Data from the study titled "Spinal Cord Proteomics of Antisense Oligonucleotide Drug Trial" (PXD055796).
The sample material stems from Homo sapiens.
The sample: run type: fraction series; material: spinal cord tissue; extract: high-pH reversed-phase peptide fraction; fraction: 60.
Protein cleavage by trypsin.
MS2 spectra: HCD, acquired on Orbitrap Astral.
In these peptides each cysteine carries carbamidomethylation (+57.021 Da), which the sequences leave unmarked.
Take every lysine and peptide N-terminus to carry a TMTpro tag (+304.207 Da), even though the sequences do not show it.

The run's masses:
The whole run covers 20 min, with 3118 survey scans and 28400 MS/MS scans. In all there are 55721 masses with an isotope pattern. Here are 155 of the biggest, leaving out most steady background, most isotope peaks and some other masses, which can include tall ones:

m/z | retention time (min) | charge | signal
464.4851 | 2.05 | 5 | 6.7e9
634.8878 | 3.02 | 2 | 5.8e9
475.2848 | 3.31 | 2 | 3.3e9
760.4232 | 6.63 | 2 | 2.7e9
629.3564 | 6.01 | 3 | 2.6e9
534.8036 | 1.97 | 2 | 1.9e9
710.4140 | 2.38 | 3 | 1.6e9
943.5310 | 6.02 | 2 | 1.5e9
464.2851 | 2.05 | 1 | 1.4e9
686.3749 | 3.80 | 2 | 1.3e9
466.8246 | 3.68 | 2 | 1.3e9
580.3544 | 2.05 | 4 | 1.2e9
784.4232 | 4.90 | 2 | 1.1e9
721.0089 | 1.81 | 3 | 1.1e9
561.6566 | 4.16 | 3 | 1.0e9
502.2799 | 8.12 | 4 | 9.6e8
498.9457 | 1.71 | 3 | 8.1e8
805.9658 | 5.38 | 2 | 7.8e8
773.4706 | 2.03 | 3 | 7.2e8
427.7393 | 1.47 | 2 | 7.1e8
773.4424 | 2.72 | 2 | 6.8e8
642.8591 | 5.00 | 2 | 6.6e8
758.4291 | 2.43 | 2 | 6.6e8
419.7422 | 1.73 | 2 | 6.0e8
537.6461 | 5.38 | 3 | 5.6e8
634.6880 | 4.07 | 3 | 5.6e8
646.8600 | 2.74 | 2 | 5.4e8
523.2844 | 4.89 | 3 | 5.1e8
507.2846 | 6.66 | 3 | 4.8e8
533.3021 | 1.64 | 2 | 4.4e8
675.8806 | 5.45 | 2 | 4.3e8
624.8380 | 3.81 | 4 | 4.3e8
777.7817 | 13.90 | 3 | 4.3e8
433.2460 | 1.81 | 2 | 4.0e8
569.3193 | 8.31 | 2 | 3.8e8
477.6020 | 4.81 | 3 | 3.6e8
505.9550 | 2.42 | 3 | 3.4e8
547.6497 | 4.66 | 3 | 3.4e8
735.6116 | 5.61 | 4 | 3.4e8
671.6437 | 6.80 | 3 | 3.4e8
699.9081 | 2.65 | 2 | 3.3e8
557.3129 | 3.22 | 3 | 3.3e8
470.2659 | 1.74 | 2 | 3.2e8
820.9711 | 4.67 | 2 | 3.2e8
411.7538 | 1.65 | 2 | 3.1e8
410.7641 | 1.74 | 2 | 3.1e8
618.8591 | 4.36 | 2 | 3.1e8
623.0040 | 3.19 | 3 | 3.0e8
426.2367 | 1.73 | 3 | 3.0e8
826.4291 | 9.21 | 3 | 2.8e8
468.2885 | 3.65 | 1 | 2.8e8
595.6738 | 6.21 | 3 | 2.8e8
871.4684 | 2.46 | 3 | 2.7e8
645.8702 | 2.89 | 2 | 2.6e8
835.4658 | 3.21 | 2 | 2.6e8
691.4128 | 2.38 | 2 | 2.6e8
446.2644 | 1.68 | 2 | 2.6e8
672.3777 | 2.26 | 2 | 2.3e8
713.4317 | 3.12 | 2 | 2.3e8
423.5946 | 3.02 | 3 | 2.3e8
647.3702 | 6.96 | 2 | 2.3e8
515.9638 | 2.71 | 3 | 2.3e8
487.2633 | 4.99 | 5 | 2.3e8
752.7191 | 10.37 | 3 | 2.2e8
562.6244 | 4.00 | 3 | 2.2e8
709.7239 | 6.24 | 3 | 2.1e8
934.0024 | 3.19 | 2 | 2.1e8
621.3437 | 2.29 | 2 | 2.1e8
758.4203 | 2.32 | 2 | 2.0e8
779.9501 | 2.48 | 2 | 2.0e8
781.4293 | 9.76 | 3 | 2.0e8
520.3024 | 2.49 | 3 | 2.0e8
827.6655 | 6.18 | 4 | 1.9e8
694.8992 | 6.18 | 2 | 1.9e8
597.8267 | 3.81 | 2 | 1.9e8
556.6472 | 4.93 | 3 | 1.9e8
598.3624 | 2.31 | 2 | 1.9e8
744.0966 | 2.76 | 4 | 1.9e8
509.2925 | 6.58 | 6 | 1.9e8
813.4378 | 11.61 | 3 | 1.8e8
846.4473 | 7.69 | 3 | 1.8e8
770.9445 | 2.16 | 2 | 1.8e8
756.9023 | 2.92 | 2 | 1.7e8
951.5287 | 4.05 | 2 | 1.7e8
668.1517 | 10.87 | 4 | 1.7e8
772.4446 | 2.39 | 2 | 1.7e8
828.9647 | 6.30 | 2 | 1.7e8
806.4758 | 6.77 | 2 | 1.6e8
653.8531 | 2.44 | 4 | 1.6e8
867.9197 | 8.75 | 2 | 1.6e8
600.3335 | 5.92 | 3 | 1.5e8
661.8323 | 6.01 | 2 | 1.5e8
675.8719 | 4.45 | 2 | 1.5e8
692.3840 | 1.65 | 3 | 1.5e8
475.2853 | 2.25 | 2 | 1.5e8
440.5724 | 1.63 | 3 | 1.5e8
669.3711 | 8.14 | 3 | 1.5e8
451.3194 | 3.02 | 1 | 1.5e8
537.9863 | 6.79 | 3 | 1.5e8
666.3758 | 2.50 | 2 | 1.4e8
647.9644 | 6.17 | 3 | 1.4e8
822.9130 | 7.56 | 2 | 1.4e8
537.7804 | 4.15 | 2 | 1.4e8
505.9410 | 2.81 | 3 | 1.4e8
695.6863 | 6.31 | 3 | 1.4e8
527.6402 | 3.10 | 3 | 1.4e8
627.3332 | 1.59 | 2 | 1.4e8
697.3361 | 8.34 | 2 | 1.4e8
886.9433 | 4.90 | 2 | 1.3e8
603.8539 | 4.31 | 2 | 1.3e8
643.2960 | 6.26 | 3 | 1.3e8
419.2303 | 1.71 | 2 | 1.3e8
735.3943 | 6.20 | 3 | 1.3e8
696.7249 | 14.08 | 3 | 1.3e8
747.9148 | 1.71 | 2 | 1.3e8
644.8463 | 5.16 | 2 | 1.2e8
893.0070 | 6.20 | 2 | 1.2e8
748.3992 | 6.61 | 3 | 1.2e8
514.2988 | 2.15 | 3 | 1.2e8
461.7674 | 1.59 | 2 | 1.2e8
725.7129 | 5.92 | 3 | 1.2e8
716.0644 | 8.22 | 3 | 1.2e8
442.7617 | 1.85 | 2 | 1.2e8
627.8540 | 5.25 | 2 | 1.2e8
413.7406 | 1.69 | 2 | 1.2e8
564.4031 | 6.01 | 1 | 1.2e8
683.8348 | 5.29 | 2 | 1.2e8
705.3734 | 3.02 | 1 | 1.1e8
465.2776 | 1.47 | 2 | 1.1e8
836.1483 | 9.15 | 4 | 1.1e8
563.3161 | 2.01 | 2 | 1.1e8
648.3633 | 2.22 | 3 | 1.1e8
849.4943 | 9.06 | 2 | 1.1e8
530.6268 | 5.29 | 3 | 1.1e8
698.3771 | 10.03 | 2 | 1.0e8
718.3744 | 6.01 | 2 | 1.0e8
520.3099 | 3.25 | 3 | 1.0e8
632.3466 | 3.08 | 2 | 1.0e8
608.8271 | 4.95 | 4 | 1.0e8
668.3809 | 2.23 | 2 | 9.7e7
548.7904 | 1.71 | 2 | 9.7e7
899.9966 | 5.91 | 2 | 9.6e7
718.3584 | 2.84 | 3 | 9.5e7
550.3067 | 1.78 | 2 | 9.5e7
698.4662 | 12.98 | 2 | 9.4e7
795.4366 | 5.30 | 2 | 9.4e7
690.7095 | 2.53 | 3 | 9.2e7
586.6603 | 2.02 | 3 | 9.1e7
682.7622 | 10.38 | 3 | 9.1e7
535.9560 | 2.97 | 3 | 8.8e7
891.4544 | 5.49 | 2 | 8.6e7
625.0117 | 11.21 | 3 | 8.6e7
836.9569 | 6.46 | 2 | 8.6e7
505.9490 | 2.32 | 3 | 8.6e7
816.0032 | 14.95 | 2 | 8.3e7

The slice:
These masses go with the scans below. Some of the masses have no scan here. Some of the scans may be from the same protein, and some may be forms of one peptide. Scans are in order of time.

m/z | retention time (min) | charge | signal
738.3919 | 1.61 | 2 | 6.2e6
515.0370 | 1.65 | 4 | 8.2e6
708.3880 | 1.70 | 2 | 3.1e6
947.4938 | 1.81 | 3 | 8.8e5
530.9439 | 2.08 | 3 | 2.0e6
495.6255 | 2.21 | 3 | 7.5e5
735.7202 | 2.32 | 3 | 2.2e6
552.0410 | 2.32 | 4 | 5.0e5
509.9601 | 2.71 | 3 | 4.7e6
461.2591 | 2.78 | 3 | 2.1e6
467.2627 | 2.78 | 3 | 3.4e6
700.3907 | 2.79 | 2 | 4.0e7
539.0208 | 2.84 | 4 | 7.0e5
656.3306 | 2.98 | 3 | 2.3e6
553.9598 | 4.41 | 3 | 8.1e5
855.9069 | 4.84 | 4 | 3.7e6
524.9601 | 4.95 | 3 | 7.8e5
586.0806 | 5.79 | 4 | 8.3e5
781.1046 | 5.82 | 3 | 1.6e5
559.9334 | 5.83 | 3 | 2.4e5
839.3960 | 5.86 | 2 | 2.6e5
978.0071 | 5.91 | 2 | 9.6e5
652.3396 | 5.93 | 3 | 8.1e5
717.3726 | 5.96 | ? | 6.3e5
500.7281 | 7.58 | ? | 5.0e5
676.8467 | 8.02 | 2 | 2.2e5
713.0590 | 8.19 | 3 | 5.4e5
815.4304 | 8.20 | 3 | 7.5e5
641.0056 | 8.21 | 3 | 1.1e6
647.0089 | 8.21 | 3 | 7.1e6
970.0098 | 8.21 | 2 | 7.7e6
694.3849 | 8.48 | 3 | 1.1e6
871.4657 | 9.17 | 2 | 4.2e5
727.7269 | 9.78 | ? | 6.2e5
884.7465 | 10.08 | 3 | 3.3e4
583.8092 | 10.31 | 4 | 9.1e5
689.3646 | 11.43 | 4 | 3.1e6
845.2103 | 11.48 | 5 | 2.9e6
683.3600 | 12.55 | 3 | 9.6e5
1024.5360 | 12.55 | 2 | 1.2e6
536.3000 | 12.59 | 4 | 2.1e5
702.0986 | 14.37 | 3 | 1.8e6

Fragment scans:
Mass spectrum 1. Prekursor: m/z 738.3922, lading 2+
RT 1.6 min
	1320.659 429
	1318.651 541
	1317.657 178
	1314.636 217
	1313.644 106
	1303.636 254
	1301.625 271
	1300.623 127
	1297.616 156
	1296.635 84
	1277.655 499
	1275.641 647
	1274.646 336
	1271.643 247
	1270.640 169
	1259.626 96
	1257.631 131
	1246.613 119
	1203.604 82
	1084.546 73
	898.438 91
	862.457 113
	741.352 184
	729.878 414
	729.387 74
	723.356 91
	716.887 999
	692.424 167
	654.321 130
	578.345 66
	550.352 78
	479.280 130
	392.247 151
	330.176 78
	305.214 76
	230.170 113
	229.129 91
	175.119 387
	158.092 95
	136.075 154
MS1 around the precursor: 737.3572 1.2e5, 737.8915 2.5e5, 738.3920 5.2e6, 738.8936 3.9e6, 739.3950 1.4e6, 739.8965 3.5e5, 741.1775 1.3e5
Interpretation: SSVLTGGHEER (0.60)
Protein: Peroxisome proliferator-activated receptor gamma coactivator 1-alpha (PPARGC1A, Q9UBK2), if the peptide is right
Ion assignments:
  158.092 y1-NH3
  175.119 y1
  305.214 intact tag
  392.247 b1
  479.280 b2
  550.352 a3
  578.345 b3
  729.387 p-H2O++
  729.878 p-NH3++
  898.438 y8
  1084.546 y10

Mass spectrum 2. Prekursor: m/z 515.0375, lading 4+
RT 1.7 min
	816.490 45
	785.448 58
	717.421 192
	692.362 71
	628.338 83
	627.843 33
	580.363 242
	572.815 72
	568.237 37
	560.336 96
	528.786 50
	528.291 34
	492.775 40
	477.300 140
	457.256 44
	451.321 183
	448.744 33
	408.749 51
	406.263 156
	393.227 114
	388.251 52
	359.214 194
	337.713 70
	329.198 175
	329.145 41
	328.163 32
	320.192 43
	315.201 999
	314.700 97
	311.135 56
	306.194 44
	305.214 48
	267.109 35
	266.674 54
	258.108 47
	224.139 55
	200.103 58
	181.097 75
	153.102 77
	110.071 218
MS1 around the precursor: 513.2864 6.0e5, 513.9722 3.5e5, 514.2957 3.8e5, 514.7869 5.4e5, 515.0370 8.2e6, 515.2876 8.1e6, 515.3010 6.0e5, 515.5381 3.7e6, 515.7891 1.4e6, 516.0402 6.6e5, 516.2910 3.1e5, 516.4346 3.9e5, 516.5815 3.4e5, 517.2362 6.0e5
Interpretation: TAT(-18.01)PQQAQEVHEK (0.90)
Protein: Triosephosphate isomerase (TPI1, P60174)
Ion assignments:
  110.071 H immonium
  153.102 internal-T(-18.01)P-CO
  181.097 internal-T(-18.01)P
  200.103 internal-QA
  258.108 internal-QE
  267.109 internal-HE
  305.214 intact tag
  311.135 internal-AQE-H2O
  328.163 internal-QQA
  329.145 internal-AQE
  359.214 y3++
  406.263 b1
  408.749 y4++
  451.321 y1
  477.300 b2
  528.291 y6-H2O++
  528.786 y6-NH3++
  560.336 b3
  572.815 y7++
  580.363 y2
  627.843 y8-H2O++
  628.338 y8-NH3++
  692.362 y9-NH3++
  717.421 y3
  785.448 b5
  816.490 y4

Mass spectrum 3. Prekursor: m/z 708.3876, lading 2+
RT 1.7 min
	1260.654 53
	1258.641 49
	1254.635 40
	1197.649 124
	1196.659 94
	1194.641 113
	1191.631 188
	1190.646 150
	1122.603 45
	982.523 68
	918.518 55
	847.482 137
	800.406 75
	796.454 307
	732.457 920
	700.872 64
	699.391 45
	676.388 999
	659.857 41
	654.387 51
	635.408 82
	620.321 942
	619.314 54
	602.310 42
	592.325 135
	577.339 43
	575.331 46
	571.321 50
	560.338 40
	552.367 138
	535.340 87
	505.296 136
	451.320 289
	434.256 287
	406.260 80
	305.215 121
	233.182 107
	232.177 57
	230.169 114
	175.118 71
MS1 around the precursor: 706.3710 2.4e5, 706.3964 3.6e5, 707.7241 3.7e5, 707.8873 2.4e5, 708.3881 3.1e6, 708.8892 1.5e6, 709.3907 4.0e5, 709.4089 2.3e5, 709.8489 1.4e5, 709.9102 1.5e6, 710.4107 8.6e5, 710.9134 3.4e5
Interpretation: EADPM(+15.99)TK (0.99)
Protein: Synaptobrevin homolog YKT6 (YKT6, O15498)
Ion assignments:
  305.215 intact tag
  406.260 a1
  434.256 b1
  451.320 y1
  505.296 b2
  535.340 y2-NH3
  552.367 y2
  592.325 a3
  602.310 b3-H2O
  620.321 b3
  635.408 y3-CH4SO
  676.388 p-CH4SO++
  732.457 y4-CH4SO
  796.454 y4
  800.406 b5-CH4SO
  847.482 y5-CH4SO
  918.518 y6-CH4SO
  982.523 y6

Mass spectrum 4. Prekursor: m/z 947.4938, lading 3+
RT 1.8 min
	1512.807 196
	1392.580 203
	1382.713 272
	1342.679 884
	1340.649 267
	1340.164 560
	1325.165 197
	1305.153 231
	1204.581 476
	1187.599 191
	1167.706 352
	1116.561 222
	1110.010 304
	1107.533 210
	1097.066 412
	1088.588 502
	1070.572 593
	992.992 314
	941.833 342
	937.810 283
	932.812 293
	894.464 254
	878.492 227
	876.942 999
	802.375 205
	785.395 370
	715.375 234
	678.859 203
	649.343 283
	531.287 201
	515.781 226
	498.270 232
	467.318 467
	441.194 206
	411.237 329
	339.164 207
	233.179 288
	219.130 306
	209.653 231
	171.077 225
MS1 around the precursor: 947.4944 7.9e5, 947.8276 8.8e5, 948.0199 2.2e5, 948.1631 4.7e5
Interpretation: GETGPAGRP(+15.99)GEVGPP(+15.99)GPP(+15.99)GP(+15.99)AGEK (0.30)
Protein: Collagen alpha-1(I) chain (COL1A1, P02452), if the peptide is right
Ion assignments:
  411.237 y5++
  515.781 b8++
  649.343 b4
  876.942 b16++
  878.492 y6
  1070.572 y8-H2O
  1088.588 y8
  1116.561 y21-NH3++

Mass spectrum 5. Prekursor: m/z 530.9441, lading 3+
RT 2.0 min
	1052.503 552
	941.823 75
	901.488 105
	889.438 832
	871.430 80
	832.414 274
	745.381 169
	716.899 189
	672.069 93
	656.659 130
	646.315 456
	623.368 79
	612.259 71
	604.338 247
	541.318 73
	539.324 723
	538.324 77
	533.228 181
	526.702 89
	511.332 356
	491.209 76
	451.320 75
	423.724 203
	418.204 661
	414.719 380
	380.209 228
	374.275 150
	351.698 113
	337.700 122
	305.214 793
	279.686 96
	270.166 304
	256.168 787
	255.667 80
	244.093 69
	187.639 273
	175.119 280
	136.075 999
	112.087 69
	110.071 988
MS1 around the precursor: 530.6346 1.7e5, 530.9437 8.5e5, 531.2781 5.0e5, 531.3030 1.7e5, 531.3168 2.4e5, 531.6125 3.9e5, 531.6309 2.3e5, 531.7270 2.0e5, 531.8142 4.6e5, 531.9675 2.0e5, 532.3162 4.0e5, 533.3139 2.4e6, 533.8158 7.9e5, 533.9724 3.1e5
Interpretation: PHYGSVLDNER (0.99)
Protein: Ras GTPase-activating-like protein IQGAP1 (IQGAP1, P46940)
Ion assignments:
  110.071 H immonium
  112.087 R-NH3 immonium
  136.075 Y immonium
  175.119 y1
  244.093 internal-NE
  270.166 b2++
  305.214 intact tag
  351.698 b3++
  374.275 a1
  380.209 b4++
  414.719 b5-H2O++
  418.204 y3
  423.724 b5++
  511.332 a2
  533.228 y4
  539.324 b2
  646.315 y5
  745.381 y6
  832.414 y7
  871.430 y8-H2O
  889.438 y8
  1052.503 y9

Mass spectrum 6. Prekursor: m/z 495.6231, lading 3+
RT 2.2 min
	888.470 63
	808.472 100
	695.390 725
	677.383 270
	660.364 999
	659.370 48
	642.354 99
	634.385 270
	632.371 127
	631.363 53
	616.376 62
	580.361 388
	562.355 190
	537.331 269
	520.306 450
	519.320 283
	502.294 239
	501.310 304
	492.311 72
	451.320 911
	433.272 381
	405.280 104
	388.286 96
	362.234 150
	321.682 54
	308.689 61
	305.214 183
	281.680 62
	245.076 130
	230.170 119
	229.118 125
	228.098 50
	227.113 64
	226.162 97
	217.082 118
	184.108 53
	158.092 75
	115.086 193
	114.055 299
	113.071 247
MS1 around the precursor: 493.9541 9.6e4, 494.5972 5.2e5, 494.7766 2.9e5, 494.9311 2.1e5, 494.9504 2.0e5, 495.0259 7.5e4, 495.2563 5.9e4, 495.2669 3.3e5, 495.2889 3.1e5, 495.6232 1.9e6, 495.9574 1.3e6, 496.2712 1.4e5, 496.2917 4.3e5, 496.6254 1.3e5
Interpretation: GASR(+0.98)IDEK (0.90)
Protein: Cytoskeleton-associated protein 5 (CKAP5, Q14008)
Ion assignments:
  217.082 internal-DE-CO
  226.162 y1++
  229.118 internal-ID
  245.076 internal-DE
  281.680 y2-H2O++
  305.214 intact tag
  362.234 b1
  405.280 a2
  433.272 b2
  451.320 y1
  492.311 a3
  502.294 b3-H2O
  520.306 b3
  562.355 y2-H2O
  580.361 y2
  659.370 b4-H2O
  660.364 b4-NH3
  677.383 b4
  695.390 y3
  808.472 y4
  888.470 b6-NH3

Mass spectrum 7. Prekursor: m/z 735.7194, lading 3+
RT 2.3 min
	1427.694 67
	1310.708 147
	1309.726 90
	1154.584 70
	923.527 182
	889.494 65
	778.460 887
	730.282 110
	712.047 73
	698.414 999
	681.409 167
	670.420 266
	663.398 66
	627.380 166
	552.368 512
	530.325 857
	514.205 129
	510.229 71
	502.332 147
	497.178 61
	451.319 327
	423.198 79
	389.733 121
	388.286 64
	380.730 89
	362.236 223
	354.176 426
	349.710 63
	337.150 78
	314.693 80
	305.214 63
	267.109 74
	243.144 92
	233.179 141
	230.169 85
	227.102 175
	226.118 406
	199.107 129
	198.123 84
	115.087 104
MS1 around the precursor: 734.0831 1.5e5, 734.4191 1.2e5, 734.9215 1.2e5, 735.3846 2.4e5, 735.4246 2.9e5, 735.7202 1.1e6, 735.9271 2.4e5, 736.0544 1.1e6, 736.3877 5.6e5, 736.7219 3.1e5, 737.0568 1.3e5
Interpretation: GPAPAPQQCSEPETK (0.99)
Protein: Rab-like protein 6 (RABL6, Q3YEC7)
Ion assignments:
  198.123 internal-PQ-CO
  199.107 internal-EP-CO
  226.118 internal-PQ
  227.102 internal-EP
  305.214 intact tag
  354.176 internal-PQQ
  362.236 b1
  380.730 y4-H2O++
  389.733 y4++
  451.319 y1
  502.332 a3
  514.205 internal-PQQC
  530.325 b3
  552.368 y2
  627.380 b4
  663.398 y3-H2O
  670.420 a5
  681.409 y3
  698.414 b5
  730.282 internal-PQQCSE
  778.460 y4
  889.494 y5-H2O
  923.527 b7
  1427.694 b11

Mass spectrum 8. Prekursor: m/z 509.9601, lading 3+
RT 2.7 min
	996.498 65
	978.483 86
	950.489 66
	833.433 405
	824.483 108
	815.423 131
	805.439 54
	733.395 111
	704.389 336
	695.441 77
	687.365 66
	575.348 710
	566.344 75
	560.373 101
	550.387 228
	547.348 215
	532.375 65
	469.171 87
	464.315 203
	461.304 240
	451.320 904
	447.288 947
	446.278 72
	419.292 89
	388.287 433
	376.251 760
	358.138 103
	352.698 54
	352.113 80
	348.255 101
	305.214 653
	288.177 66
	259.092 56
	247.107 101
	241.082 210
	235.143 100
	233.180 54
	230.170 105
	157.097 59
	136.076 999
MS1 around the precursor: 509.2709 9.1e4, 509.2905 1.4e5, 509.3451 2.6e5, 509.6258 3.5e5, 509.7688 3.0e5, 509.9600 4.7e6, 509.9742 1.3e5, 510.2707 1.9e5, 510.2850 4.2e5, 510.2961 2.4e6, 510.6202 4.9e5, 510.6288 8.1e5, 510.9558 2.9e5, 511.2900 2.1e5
Interpretation: none found

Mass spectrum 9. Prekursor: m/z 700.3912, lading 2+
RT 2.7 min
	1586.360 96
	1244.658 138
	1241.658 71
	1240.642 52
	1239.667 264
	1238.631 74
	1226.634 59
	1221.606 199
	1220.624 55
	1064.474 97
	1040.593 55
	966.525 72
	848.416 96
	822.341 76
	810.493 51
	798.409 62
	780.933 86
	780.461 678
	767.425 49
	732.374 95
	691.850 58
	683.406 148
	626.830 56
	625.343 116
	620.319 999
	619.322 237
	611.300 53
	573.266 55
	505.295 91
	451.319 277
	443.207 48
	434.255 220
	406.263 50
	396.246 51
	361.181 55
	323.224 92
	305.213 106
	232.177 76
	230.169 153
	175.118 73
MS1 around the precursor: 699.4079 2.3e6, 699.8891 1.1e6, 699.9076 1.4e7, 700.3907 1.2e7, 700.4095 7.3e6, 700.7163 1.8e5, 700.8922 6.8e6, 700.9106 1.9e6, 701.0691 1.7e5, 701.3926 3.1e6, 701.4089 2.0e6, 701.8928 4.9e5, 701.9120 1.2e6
Relative to scan 3, this peptide measures about 15.99 Da lighter. Shared peaks include that scan's b1, b2, b3 and y1. Shifted by that mass: that scan's y4 to 780.461, y6 to 966.525.
Interpretation: EADPMTK (0.99)
Protein: Synaptobrevin homolog YKT6 (YKT6, O15498)
Ion assignments:
  305.213 intact tag
  406.263 a1
  434.255 b1
  451.319 y1
  505.295 b2
  620.319 b3
  683.406 y3
  780.461 y4
  848.416 b5
  966.525 y6

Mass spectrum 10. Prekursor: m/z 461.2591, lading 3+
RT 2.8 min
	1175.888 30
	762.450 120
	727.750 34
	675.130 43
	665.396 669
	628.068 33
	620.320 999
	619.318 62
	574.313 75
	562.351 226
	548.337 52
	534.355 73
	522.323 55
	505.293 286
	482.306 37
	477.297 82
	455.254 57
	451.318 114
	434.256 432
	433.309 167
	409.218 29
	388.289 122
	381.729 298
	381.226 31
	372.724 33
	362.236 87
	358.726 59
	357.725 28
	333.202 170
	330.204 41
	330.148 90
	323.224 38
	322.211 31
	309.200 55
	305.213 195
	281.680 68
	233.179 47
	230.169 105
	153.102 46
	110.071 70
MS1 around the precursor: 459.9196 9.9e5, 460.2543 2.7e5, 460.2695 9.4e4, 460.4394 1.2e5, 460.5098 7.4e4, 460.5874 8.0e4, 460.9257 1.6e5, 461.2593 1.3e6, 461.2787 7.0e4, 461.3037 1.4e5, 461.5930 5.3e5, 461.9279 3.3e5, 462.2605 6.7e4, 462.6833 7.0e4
Compared with scan 9, this peptide measures about 18.01 Da lighter. Recurring here: that scan's b1, b2, b3 and y1. Shifted by that mass: that scan's y3 to 665.396, y4 to 762.450.
Interpretation: EADPMT(-18.01)K (0.90)
Protein: Synaptobrevin homolog YKT6 (YKT6, O15498)
Ion assignments:
  305.213 intact tag
  333.202 y3++
  372.724 y4-H2O++
  381.729 y4++
  433.309 y1-H2O
  434.256 b1
  451.318 y1
  455.254 p-H2O+++
  477.297 a2
  505.293 b2
  534.355 y2
  620.320 b3
  665.396 y3
  762.450 y4

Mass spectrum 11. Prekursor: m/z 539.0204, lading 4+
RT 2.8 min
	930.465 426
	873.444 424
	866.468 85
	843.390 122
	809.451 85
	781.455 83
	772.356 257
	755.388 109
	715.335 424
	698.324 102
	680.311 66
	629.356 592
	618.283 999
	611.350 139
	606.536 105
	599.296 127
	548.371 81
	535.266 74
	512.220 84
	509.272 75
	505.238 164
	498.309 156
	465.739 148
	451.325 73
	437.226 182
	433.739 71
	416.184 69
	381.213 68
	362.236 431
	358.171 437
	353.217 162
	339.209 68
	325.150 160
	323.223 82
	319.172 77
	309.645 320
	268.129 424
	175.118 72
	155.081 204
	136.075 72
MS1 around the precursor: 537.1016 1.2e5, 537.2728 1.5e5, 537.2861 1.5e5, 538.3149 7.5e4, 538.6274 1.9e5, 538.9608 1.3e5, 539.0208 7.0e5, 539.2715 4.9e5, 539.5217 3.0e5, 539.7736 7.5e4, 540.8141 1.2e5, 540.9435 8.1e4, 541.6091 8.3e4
Interpretation: GPP(+15.99)GPM(+15.99)GPP(+15.99)GLAGPP(+15.99)GESGR (0.40); else GPP(+15.99)GP(+15.99)MGPP(+15.99)GLAGPP(+15.99)GESGR (0.20)
Too few site-determining ions to place the modification firmly.
Protein: Collagen alpha-1(I) chain (COL1A1, P02452), if the peptide is right
Ion assignments under the best match:
  155.081 internal-GP
  175.118 y1
  268.129 internal-PP(+15.99)G
  309.645 y6++
  319.172 y3
  325.150 internal-GPP(+15.99)G
  358.171 y7++
  362.236 b1
  381.213 internal-PP(+15.99)GL
  505.238 y5
  509.272 internal-PP(+15.99)GLAG
  512.220 internal-PP(+15.99)GPM(+15.99)
  611.350 b4-H2O
  618.283 y6
  629.356 b4
  715.335 y7
  772.356 y8
  843.390 y9
  866.468 b7-CH4SO
  873.444 b6
  930.465 b7

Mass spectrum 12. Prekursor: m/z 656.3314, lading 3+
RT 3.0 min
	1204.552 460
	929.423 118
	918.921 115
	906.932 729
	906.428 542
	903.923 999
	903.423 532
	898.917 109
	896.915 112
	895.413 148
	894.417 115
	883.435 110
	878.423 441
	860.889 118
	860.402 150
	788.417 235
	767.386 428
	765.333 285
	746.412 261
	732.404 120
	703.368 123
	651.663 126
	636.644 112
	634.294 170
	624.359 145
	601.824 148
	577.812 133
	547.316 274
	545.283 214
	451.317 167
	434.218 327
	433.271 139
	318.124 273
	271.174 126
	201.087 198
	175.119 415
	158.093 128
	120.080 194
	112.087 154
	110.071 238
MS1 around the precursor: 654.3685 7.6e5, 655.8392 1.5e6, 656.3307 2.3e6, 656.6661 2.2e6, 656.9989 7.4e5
Interpretation: SQSRPNDIMAEVCR (0.90)
Protein: 5'-AMP-activated protein kinase catalytic subunit alpha-1 (PRKAA1, Q13131)
Ion assignments:
  112.087 R-NH3 immonium
  158.093 y1-NH3
  175.119 y1
  318.124 y2-NH3
  434.218 y3
  545.283 b7++
  601.824 b8++
  634.294 y5
  746.412 b4-NH3
  765.333 y6
  767.386 b11++
  860.402 y7-H2O
  878.423 y7
  1204.552 y10

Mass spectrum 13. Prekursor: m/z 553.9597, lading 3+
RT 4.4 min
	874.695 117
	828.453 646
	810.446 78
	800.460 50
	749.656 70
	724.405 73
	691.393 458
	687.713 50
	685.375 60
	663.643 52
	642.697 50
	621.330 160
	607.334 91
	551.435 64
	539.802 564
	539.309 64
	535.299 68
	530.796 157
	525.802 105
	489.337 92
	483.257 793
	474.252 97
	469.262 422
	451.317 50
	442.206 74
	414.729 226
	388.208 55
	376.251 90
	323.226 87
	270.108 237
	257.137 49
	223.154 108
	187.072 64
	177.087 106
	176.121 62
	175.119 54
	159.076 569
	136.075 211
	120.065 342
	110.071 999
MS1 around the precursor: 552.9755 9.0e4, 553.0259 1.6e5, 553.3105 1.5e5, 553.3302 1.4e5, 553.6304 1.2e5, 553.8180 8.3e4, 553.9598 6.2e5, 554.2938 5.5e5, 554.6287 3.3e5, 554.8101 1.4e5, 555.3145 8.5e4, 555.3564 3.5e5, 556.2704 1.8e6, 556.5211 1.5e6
Interpretation: ALSDHHIYLEGT (0.99)
Protein: Fructose-bisphosphate aldolase A (ALDOA, P04075)
Ion assignments:
  110.071 H immonium
  120.065 y1
  136.075 Y immonium
  159.076 y2-H2O
  177.087 y2
  187.072 internal-EG
  376.251 b1
  388.208 internal-HHI
  414.729 b5++
  474.252 b6-H2O++
  483.257 b6++
  489.337 b2
  530.796 b7-H2O++
  539.802 b7++
  621.330 b8++
  691.393 b4
  800.460 a5
  810.446 b5-H2O
  828.453 b5

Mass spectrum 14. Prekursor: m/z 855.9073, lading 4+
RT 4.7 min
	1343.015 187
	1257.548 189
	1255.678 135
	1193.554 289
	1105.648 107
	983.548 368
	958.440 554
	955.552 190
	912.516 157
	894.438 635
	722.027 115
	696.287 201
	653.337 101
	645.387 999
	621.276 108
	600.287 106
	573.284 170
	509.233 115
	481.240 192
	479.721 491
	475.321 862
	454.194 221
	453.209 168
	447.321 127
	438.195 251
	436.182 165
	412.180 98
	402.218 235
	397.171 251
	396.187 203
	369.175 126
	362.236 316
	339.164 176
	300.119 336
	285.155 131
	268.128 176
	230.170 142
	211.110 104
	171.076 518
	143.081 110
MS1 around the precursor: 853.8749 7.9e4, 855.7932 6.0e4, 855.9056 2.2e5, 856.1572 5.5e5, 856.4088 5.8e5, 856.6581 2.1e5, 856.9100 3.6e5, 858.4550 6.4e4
Interpretation: GLP(+15.99)GPP(+15.99)GAP(+15.99)GPQGFQGPP(+15.99)GEP(+15.99)GEP(+15.99)GASGPM(+15.99)GPR (0.20); else GLP(+15.99)GPP(+15.99)GAP(+15.99)GPQGFQGPP(+15.99)GEP(+15.99)GEP(+15.99)GASGP(+15.99)MGPR (0.05)
Too few site-determining ions to place the modification firmly.
Protein: Collagen alpha-1(I) chain (COL1A1, P02452), if the peptide is right
Ion assignments under the best match:
  143.081 internal-P(+15.99)G-CO
  171.076 internal-P(+15.99)G
  211.110 internal-PP(+15.99)
  268.128 internal-P(+15.99)GP
  300.119 internal-P(+15.99)GE
  339.164 internal-PP(+15.99)GA
  362.236 b1
  396.187 internal-P(+15.99)GPQ
  397.171 internal-PP(+15.99)GE
  412.180 internal-P(+15.99)GAP(+15.99)G
  438.195 internal-P(+15.99)GPP(+15.99)G
  447.321 a2
  453.209 internal-P(+15.99)GPQG
  475.321 b2
  479.721 y10++
  509.233 internal-P(+15.99)GPP(+15.99)GA
  573.284 y5
  645.387 b4
  653.337 y7-CH4SO
  894.438 y10-CH4SO
  912.516 b7
  955.552 a8
  958.440 y10
  983.548 b8
  1193.554 y13-CH4SO
  1257.548 y13

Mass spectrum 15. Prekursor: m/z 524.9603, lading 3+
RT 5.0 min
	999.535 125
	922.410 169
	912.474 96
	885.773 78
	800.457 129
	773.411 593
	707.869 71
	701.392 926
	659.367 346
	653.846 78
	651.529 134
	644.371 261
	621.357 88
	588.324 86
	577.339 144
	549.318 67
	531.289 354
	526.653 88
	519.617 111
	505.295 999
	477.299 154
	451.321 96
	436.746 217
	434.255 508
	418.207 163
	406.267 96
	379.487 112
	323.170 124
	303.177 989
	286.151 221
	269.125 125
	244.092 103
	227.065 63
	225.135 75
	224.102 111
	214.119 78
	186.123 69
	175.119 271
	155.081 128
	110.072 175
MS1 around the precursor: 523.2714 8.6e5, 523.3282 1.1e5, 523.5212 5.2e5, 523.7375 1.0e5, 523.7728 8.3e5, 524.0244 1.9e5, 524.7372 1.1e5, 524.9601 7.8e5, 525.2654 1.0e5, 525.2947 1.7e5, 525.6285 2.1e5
Interpretation: EAPGNVGLLDQR (0.99)
Protein: Acetylcholinesterase (ACHE, P22303)
Ion assignments:
  155.081 internal-PG
  175.119 y1
  186.123 internal-NV-CO
  214.119 internal-NV
  244.092 internal-DQ
  269.125 internal-PGN
  286.151 y2-NH3
  303.177 y2
  418.207 y3
  434.255 b1
  477.299 a2
  505.295 b2
  531.289 y4
  644.371 y5
  659.367 b4
  701.392 y6
  773.411 b5
  800.457 y7
  912.474 b7-NH3

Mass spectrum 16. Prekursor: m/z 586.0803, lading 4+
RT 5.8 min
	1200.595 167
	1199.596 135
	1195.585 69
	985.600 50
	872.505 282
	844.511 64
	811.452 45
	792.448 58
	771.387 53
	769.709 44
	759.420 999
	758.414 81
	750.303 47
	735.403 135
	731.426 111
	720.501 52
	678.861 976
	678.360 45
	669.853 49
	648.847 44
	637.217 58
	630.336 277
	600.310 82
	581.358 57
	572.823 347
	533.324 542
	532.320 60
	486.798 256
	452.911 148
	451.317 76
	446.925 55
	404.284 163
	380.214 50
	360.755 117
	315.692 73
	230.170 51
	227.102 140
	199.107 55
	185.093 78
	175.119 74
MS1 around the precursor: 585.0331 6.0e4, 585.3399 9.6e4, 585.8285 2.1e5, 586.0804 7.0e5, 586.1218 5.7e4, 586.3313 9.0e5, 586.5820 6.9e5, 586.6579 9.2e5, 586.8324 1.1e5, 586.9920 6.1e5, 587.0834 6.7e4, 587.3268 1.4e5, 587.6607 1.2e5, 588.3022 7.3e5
Interpretation: VEPEILPDGDHDLKR (0.99)
Protein: Fructose-bisphosphate aldolase A (ALDOA, P04075) (or a close relative)
Ion assignments:
  175.119 y1
  199.107 internal-EP-CO
  227.102 internal-EP
  360.755 y3++
  404.284 b1
  452.911 y9+++
  486.798 y5++
  533.324 b2
  572.823 y7++
  630.336 y8++
  637.217 internal-PDGDHD
  669.853 y9-H2O++
  678.861 y9++
  720.501 y3
  731.426 a4
  735.403 y10++
  759.420 b4
  844.511 a5
  872.505 b5

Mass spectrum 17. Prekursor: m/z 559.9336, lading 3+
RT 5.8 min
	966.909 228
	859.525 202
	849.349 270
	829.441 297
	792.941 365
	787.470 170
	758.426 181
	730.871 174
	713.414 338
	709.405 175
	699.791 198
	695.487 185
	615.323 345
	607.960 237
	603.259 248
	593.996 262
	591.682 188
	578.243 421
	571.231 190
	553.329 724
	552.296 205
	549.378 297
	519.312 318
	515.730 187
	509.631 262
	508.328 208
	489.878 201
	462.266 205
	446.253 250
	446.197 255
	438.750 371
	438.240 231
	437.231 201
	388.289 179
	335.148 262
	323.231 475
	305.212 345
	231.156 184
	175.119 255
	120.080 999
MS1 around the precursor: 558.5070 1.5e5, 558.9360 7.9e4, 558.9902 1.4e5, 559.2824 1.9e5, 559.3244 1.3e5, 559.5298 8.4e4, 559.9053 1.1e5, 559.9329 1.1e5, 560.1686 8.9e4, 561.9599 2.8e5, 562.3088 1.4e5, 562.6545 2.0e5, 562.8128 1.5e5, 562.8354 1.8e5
Interpretation: FTFQ(+0.98)EAANECR (0.90)
Protein: Aggrecan core protein (ACAN, P16112)
Ion assignments:
  120.080 F immonium
  175.119 y1
  305.212 intact tag
  335.148 y2
  553.329 b2
  829.441 b4
  849.349 y7

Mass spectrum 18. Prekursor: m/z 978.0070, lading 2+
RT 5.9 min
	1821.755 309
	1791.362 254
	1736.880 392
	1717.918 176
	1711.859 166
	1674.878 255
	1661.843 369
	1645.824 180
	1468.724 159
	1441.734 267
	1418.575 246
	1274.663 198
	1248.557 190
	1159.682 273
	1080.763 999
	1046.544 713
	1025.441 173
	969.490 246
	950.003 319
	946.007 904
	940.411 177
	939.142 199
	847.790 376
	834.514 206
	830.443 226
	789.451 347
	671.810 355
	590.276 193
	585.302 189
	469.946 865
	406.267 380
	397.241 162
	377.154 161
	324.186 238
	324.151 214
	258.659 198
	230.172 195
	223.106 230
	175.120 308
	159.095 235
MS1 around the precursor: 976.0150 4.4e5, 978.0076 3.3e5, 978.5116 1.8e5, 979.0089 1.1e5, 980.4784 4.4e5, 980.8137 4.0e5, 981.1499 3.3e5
Interpretation: TQM(+15.99)LDQEELLASTR (0.90)
Protein: Kinesin-1 heavy chain (KIF5B, P33176)
Ion assignments:
  175.120 y1
  406.267 b1
  789.451 y7
  946.007 p-CH4SO++
  969.490 p-NH3++
  1046.544 y9
  1274.663 y11
  1661.843 b12-H2O

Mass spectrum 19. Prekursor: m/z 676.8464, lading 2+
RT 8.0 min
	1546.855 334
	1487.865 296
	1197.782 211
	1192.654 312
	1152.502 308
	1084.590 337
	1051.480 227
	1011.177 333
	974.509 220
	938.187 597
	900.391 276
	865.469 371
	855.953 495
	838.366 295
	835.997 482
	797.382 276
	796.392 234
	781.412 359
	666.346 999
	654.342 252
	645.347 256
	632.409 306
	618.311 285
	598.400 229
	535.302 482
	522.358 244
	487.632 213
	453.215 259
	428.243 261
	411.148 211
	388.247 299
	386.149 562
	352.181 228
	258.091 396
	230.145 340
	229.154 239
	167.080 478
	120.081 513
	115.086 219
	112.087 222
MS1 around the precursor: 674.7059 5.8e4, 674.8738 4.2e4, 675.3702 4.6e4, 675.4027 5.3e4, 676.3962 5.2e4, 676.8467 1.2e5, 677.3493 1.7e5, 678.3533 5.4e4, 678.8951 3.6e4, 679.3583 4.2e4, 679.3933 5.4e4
Interpretation: TEMPCQALV (0.35)
Protein: Cytoskeleton-associated protein 5 (CKAP5, Q14008), if the peptide is right
Ion assignments:
  535.302 b2
  666.346 b3
  1051.480 b6

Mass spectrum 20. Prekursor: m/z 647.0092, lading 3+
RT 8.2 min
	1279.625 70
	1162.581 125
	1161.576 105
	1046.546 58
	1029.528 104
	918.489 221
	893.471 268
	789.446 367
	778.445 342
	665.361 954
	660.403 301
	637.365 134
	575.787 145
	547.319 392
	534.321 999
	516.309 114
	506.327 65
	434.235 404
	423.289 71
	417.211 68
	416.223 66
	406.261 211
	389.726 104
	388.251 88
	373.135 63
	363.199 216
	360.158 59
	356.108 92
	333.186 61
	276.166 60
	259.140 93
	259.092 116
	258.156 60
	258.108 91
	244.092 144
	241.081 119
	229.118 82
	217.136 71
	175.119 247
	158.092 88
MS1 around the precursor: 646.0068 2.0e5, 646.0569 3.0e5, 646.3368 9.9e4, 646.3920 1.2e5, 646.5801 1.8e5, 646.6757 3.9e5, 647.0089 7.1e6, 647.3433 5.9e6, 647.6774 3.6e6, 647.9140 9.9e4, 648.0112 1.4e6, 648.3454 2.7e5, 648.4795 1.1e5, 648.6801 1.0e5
Compared with scan 18, this peptide measures about 15.99 Da lighter. The peaks in common include scan 18's b1, y1, y7 and y9.
Interpretation: TQMLDQEELLASTR (0.99)
Protein: Kinesin-1 heavy chain (KIF5B, P33176)
Ion assignments:
  158.092 y1-NH3
  175.119 y1
  229.118 internal-LD
  241.081 internal-EE-H2O
  244.092 internal-DQ
  258.108 internal-QE
  258.156 y2-H2O
  259.092 internal-EE
  259.140 y2-NH3
  276.166 y2
  360.158 internal-MLD
  363.199 y3
  373.135 internal-DQE
  406.261 b1
  416.223 y4-H2O
  417.211 y4-NH3
  434.235 y4
  506.327 a2
  516.309 b2-H2O
  534.321 b2
  547.319 y5
  637.365 a3
  660.403 y6
  665.361 b3
  778.445 b4
  789.446 y7
  893.471 b5
  918.489 y8
  1029.528 y9-NH3
  1046.546 y9
  1161.576 y10
  1162.581 y10 13C
  1279.625 b8

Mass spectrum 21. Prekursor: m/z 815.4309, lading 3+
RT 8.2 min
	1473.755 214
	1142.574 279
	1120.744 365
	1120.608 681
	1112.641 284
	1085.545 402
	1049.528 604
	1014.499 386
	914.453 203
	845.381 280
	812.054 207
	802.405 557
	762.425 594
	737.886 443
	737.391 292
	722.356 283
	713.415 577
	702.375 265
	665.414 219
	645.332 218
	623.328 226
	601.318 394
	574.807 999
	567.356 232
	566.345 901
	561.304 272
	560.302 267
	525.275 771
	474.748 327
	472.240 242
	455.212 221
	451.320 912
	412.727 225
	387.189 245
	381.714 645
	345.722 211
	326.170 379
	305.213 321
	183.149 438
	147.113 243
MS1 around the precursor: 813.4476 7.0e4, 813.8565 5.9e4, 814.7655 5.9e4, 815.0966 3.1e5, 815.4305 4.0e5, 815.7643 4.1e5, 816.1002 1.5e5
Interpretation: WRN(+0.98)GETVPIDEQFDK at M+1 (0.55)
Protein: Kinesin-1 heavy chain (KIF5B, P33176), if the peptide is right
Ion assignments:
  305.213 intact tag
  326.170 internal-PID
  381.714 b3++
  387.189 internal-GETV
  412.727 y4-NH3++
  451.320 y1
  455.212 internal-PIDE
  474.748 b5++
  525.275 b6++
  566.345 y2
  574.807 b7++
  623.328 b8++
  713.415 y3
  737.391 b10++
  737.886 b10++ 13C
  762.425 b3
  802.405 b4-NH3
  1049.528 b6
  1085.545 y6
  1473.755 b10

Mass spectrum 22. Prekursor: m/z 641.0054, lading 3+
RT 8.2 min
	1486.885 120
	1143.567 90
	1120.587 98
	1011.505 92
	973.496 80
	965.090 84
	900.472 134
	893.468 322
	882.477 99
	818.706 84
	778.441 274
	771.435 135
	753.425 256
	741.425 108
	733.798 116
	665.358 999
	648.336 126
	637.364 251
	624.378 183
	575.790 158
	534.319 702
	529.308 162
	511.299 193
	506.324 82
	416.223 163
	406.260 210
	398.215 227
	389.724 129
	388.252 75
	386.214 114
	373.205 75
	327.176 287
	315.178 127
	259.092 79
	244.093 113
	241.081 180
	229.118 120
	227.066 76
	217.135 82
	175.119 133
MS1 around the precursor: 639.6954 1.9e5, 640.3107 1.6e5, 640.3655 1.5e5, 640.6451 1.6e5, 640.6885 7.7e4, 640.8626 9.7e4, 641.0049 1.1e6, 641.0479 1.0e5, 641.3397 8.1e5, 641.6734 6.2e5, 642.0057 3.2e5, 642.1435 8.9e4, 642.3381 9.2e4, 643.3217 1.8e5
Against scan 20, this peptide measures about 18.01 Da lighter. Shared peaks include scan 20's b1, b2, b3, b4, b5 and y1. Shifted by that mass: scan 20's y4 to 416.223, y5 to 529.308, y7 to 771.435, y8 to 900.472, y10 to 1143.567.
Interpretation: TQMLDQEELLAST(-18.01)R (0.50); else TQMLDQEELLAS(-18.01)TR (0.40)
Too few site-determining ions to place the modification firmly.
Protein: Kinesin-1 heavy chain (KIF5B, P33176)
Ion assignments under the best match:
  175.119 y1
  229.118 internal-LD
  241.081 internal-EE-H2O
  244.093 internal-DQ
  259.092 internal-EE
  327.176 y3-H2O
  398.215 y4-H2O
  406.260 b1
  416.223 y4
  506.324 a2
  511.299 y5-H2O
  529.308 y5
  534.319 b2
  624.378 y6-H2O
  637.364 a3
  648.336 b3-NH3
  665.358 b3
  753.425 y7-H2O
  771.435 y7
  778.441 b4
  893.468 b5
  900.472 y8
  1011.505 y9-NH3
  1143.567 y10

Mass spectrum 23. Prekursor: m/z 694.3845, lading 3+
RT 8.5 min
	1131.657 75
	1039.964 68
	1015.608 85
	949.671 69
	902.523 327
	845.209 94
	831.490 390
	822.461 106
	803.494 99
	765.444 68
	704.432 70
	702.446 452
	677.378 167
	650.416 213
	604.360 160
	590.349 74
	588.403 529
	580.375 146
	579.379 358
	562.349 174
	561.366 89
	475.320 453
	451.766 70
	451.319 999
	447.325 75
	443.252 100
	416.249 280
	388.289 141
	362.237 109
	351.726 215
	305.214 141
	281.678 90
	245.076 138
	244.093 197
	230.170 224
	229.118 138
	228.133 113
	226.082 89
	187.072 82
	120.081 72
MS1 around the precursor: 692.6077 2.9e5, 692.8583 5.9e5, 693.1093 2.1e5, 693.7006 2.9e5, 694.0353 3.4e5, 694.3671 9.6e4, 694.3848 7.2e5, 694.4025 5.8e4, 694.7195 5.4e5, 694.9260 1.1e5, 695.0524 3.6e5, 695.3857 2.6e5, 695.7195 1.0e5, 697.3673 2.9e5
Interpretation: GLINEALDEGDAQK (0.99)
Protein: Ras GTPase-activating-like protein IQGAP1 (IQGAP1, P46940)
Ion assignments:
  187.072 internal-EG
  226.082 internal-NE-H2O
  228.133 internal-IN
  229.118 internal-LD
  244.093 internal-NE
  245.076 internal-DE
  281.678 y2-NH3++
  305.214 intact tag
  362.237 b1
  447.325 a2
  451.319 y1
  475.320 b2
  561.366 y2-H2O
  562.349 y2-NH3
  579.379 y2
  588.403 b3
  650.416 y3
  702.446 b4
  765.444 y4
  803.494 a5
  822.461 y5
  831.490 b5
  902.523 b6
  1015.608 b7

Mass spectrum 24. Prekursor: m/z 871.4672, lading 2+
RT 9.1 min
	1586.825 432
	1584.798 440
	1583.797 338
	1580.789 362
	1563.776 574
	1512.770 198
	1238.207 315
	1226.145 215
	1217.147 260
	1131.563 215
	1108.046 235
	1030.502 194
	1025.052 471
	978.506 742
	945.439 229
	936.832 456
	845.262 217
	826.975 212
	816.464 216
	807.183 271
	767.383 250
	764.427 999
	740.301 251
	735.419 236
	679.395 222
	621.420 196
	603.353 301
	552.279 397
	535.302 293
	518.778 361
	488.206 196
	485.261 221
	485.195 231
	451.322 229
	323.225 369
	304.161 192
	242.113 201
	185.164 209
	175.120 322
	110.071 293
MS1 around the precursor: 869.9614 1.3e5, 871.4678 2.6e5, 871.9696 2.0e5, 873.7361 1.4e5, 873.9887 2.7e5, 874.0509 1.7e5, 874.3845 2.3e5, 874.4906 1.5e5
Interpretation: ETQSLDVIFTER (0.90)
Protein: Intraflagellar transport protein 74 homolog (IFT74, Q96LB3)
Ion assignments:
  175.120 y1
  304.161 y2
  535.302 b2
  552.279 y4
  764.427 y6
  978.506 b6

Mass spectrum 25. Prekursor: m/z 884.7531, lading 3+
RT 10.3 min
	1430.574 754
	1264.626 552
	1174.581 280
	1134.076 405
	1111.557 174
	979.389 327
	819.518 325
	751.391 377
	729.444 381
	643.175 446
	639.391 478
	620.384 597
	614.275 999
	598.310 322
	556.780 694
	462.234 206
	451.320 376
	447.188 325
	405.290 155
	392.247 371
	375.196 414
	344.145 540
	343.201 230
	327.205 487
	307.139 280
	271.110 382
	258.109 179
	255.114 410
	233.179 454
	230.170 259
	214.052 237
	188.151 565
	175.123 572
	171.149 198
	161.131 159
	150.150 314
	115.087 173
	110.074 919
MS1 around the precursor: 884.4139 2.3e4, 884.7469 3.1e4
Interpretation: no peptide assigned

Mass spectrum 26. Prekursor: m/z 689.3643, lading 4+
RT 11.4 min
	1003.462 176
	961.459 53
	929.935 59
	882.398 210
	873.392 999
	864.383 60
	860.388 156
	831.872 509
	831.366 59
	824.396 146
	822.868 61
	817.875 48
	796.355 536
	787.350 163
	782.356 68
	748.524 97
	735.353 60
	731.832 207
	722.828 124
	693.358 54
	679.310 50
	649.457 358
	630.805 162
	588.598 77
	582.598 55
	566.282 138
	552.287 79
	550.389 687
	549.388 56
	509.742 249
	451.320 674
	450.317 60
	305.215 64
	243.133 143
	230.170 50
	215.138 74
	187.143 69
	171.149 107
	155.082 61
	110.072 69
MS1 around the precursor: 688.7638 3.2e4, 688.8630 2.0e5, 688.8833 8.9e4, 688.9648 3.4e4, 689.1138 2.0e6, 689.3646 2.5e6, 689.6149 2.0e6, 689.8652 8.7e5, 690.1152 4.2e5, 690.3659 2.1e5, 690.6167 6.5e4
Interpretation: CEVMHGIEDSEATLEVVVK at M+1 (0.99)
Protein: Aggrecan core protein (ACAN, P16112)
Ion assignments:
  110.072 H immonium
  187.143 internal-TL-CO
  215.138 internal-TL
  243.133 internal-IE
  305.215 intact tag
  451.320 y1
  509.742 b6++
  550.389 y2
  566.282 b7++
  630.805 b8++
  649.457 y3
  679.310 b9-H2O++
  693.358 b3
  722.828 b10-H2O++
  731.832 b10++
  748.524 y4
  787.350 b11-H2O++
  796.355 b11++
  822.868 b12-H2O++
  824.396 b4
  831.872 b12++
  873.392 b13-H2O++
  882.398 b13++
  929.935 b14-H2O++
  961.459 b5
  1003.462 b15++

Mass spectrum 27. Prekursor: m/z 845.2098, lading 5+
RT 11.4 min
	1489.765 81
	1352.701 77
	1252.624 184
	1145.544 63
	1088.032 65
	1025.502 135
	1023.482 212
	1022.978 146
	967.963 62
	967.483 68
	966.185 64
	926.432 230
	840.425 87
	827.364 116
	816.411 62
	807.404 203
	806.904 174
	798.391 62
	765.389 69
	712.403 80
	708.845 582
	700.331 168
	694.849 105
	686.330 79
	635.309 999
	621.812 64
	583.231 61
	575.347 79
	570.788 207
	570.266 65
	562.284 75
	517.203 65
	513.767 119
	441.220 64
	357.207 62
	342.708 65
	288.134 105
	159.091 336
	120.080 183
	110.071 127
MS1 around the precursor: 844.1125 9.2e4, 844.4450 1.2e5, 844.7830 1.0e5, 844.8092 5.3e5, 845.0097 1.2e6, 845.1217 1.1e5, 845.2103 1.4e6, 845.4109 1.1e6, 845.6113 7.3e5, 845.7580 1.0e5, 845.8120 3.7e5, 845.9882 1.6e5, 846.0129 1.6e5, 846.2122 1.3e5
Interpretation: AQAHAENNEFITWNDIQACVDHVNLVVQEEHER at M+2 (0.90)
Protein: Ras GTPase-activating-like protein IQGAP1 (IQGAP1, P46940)
Ion assignments:
  110.071 H immonium
  120.080 F immonium
  159.091 W immonium
  288.134 internal-TW
  441.220 y3
  513.767 b7++
  517.203 internal-TWND
  570.266 y4
  570.788 b8++
  575.347 b3
  635.309 b9++
  700.331 b10-NH3++
  708.845 b10++
  712.403 b4
  765.389 b11++
  806.904 b12-H2O++
  807.404 b12-H2O++ 13C
  827.364 y6
  926.432 y7
  1022.978 y17-NH3++
  1023.482 b15++
  1025.502 y8
  1088.032 y18++
  1145.544 y19++
  1252.624 y10

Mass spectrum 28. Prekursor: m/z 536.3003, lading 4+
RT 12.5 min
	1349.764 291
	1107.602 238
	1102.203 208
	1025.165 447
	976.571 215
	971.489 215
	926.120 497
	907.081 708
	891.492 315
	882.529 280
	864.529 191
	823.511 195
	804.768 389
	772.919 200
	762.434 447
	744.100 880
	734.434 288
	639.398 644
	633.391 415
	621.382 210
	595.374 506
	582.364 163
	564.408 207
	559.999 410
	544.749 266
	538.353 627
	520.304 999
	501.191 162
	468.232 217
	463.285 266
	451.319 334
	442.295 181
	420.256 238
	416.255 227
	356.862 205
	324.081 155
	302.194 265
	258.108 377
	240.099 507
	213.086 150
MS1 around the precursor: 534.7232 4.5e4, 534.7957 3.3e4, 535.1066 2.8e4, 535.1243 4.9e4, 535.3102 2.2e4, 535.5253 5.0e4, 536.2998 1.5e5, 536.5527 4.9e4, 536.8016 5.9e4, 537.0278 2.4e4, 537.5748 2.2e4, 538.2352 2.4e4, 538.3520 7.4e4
Interpretation: SAGLEEIEQELTSK (0.99)
Protein: BCAS3 microtubule associated cell migration factor (BCAS3, Q9H6U6)
Ion assignments:
  451.319 y1
  463.285 b2
  520.304 b3
  538.353 y2
  621.382 y3-H2O
  633.391 b4
  639.398 y3
  734.434 a5
  762.434 b5

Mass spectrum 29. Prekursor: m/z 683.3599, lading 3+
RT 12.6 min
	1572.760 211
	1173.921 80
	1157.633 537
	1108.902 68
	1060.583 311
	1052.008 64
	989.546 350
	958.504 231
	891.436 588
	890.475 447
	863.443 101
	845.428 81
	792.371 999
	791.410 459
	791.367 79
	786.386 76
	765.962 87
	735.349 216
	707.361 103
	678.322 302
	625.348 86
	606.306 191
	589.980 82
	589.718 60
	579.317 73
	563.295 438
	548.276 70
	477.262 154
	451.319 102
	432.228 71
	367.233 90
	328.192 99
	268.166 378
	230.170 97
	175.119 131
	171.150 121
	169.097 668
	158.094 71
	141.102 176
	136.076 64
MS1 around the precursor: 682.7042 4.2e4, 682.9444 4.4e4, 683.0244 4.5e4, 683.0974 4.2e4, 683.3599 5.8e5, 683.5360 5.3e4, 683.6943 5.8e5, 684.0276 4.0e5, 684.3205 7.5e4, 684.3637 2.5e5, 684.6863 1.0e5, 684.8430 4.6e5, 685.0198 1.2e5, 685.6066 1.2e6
Interpretation: GDEEGVPAVVIDMSGLR (0.99)
Protein: Plastin-2 (LCP1, P13796)
Ion assignments:
  141.102 internal-PA-CO
  158.094 y1-NH3
  169.097 internal-PA
  175.119 y1
  268.166 internal-VPA
  367.233 internal-VPAV
  477.262 b2
  563.295 y5
  579.317 y11++
  606.306 b3
  678.322 y6
  735.349 b4
  791.410 y7
  792.371 b5
  863.443 a6
  890.475 y8
  891.436 b6
  989.546 y9
  1060.583 y10
  1157.633 y11

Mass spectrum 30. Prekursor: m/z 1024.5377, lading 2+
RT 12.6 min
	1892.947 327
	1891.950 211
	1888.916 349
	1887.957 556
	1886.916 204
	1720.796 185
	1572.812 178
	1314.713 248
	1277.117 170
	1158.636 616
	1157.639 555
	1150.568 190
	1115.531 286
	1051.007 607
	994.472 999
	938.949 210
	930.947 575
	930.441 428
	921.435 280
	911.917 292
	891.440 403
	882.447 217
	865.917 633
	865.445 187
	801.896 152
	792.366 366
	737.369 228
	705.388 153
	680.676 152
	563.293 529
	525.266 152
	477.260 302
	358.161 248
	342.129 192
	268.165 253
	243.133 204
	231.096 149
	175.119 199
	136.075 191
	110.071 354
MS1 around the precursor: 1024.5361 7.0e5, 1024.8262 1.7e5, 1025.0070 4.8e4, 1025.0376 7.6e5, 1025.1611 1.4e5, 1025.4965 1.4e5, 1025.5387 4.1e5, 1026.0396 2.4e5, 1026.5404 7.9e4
Same neutral mass as scan 29, at another charge and at about the same time. Recurring here: scan 29's b2, b5, b6, y1, y5 and y11.
Interpretation: GDEEGVPAVVIDMSGLR (0.90)
Protein: Plastin-2 (LCP1, P13796)
Ion assignments:
  175.119 y1
  477.260 b2
  563.293 y5
  792.366 b5
  891.440 b6
  1157.639 y11
  1158.636 y11 13C

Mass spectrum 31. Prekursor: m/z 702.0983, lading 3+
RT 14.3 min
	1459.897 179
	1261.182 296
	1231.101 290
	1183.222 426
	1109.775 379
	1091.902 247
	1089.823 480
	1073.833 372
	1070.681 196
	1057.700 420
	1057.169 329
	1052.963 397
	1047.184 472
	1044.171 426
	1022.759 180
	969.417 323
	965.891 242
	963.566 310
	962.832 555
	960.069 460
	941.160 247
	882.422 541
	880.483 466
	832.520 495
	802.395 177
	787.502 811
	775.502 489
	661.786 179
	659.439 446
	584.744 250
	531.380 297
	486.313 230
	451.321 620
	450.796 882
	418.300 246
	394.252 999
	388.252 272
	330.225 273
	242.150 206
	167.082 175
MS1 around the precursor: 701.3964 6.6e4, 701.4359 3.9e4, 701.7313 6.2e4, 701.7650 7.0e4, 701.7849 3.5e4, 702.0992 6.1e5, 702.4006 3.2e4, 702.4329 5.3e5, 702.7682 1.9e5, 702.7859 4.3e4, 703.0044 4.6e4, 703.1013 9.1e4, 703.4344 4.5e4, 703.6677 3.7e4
Interpretation: ILQQLAVAMGPNIK (0.99)
Protein: Cytoskeleton-associated protein 5 (CKAP5, Q14008)
Ion assignments:
  242.150 internal-AVA
  388.252 y4++
  418.300 b1
  451.321 y1
  531.380 b2
  659.439 b3
  775.502 y4
  787.502 b4
  832.520 y5
  963.566 y6
  1070.681 b7

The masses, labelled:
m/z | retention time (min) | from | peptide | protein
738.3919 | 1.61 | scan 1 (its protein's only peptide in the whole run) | SSVLTGGHEER (uncertain) | PPARGC1A, if the peptide is right (rests on one peptide)
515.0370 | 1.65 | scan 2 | TAT(-18.01)PQQAQEVHEK | TPI1
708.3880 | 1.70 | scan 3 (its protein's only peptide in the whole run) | EADPM(+15.99)TK | YKT6 (rests on one peptide)
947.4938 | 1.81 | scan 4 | GETGPAGRP(+15.99)GEVGPP(+15.99)GPP(+15.99)GP(+15.99)AGEK (only a guess) | COL1A1, if the peptide is right
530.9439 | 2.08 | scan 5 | PHYGSVLDNER | IQGAP1
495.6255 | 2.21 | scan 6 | GASR(+0.98)IDEK | CKAP5
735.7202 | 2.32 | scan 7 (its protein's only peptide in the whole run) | GPAPAPQQCSEPETK | RABL6 (rests on one peptide)
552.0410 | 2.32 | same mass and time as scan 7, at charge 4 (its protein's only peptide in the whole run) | GPAPAPQQCSEPETK | RABL6 (rests on one peptide)
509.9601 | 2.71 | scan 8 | unlabelled | -
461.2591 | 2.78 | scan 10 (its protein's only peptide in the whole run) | EADPMT(-18.01)K | YKT6 (rests on one peptide)
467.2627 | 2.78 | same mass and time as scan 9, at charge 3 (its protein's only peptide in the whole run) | EADPMTK | YKT6 (rests on one peptide)
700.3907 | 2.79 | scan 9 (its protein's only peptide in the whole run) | EADPMTK | YKT6 (rests on one peptide)
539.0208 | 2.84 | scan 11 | GPP(+15.99)GPM(+15.99)GPP(+15.99)GLAGPP(+15.99)GESGR (only a guess) | COL1A1, if the peptide is right
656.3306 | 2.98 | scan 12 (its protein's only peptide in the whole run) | SQSRPNDIMAEVCR | PRKAA1 (rests on one peptide)
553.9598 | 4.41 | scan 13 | ALSDHHIYLEGT | ALDOA
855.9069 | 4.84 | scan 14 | GLP(+15.99)GPP(+15.99)GAP(+15.99)GPQGFQGPP(+15.99)GEP(+15.99)GEP(+15.99)GASGPM(+15.99)GPR (only a guess) | COL1A1, if the peptide is right
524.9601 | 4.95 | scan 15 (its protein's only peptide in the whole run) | EAPGNVGLLDQR | ACHE (rests on one peptide)
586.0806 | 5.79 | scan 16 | VEPEILPDGDHDLKR | ALDOA (or a close relative)
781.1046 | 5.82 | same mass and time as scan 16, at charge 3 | VEPEILPDGDHDLKR | ALDOA (or a close relative)
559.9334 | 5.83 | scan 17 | FTFQ(+0.98)EAANECR | ACAN
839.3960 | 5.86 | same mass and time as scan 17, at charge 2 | FTFQ(+0.98)EAANECR | ACAN
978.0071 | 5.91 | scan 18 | TQM(+15.99)LDQEELLASTR | KIF5B
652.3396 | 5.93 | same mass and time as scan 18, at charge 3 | TQM(+15.99)LDQEELLASTR | KIF5B
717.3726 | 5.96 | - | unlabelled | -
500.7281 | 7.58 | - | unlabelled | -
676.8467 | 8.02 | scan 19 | TEMPCQALV (only a guess) | CKAP5, if the peptide is right
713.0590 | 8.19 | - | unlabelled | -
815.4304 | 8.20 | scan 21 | WRN(+0.98)GETVPIDEQFDK at M+1 (uncertain) | KIF5B, if the peptide is right
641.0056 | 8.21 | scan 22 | TQMLDQEELLAST(-18.01)R (site uncertain) | KIF5B
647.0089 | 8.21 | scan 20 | TQMLDQEELLASTR | KIF5B
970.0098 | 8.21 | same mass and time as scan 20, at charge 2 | TQMLDQEELLASTR | KIF5B
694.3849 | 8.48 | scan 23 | GLINEALDEGDAQK | IQGAP1
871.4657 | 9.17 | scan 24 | ETQSLDVIFTER | IFT74
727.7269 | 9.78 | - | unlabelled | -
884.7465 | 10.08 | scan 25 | unlabelled | -
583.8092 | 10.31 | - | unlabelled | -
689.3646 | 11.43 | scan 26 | CEVMHGIEDSEATLEVVVK at M+1 | ACAN
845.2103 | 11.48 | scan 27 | AQAHAENNEFITWNDIQACVDHVNLVVQEEHER at M+2 | IQGAP1
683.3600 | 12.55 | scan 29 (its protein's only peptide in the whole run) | GDEEGVPAVVIDMSGLR | LCP1 (rests on one peptide)
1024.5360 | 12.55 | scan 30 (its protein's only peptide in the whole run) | GDEEGVPAVVIDMSGLR | LCP1 (rests on one peptide)
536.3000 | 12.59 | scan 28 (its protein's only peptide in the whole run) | SAGLEEIEQELTSK | BCAS3 (rests on one peptide)
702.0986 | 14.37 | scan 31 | ILQQLAVAMGPNIK | CKAP5

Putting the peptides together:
- Scans 5, 23 and 27: 3 peptides of Ras GTPase-activating-like protein IQGAP1 (IQGAP1, P46940). These scans cover residues 15-25, 506-538 and 543-556 of its 1657 residues.
- Scans 6 and 31: 2 peptides of Cytoskeleton-associated protein 5 (CKAP5, Q14008). These scans cover residues 923-936 and 1816-1823 of its 2032 residues. Scan 19 may belong here too.
- Scans 13 and 16: 2 peptides of Fructose-bisphosphate aldolase A (ALDOA, P04075). These scans cover residues 187-201 and 216-227 of its 364 residues. 1 of the peptides could also come from a close relative.
- Scans 17 and 26: 2 peptides of Aggrecan core protein (ACAN, P16112). These scans cover residues 133-151 and 264-274 of its 2530 residues.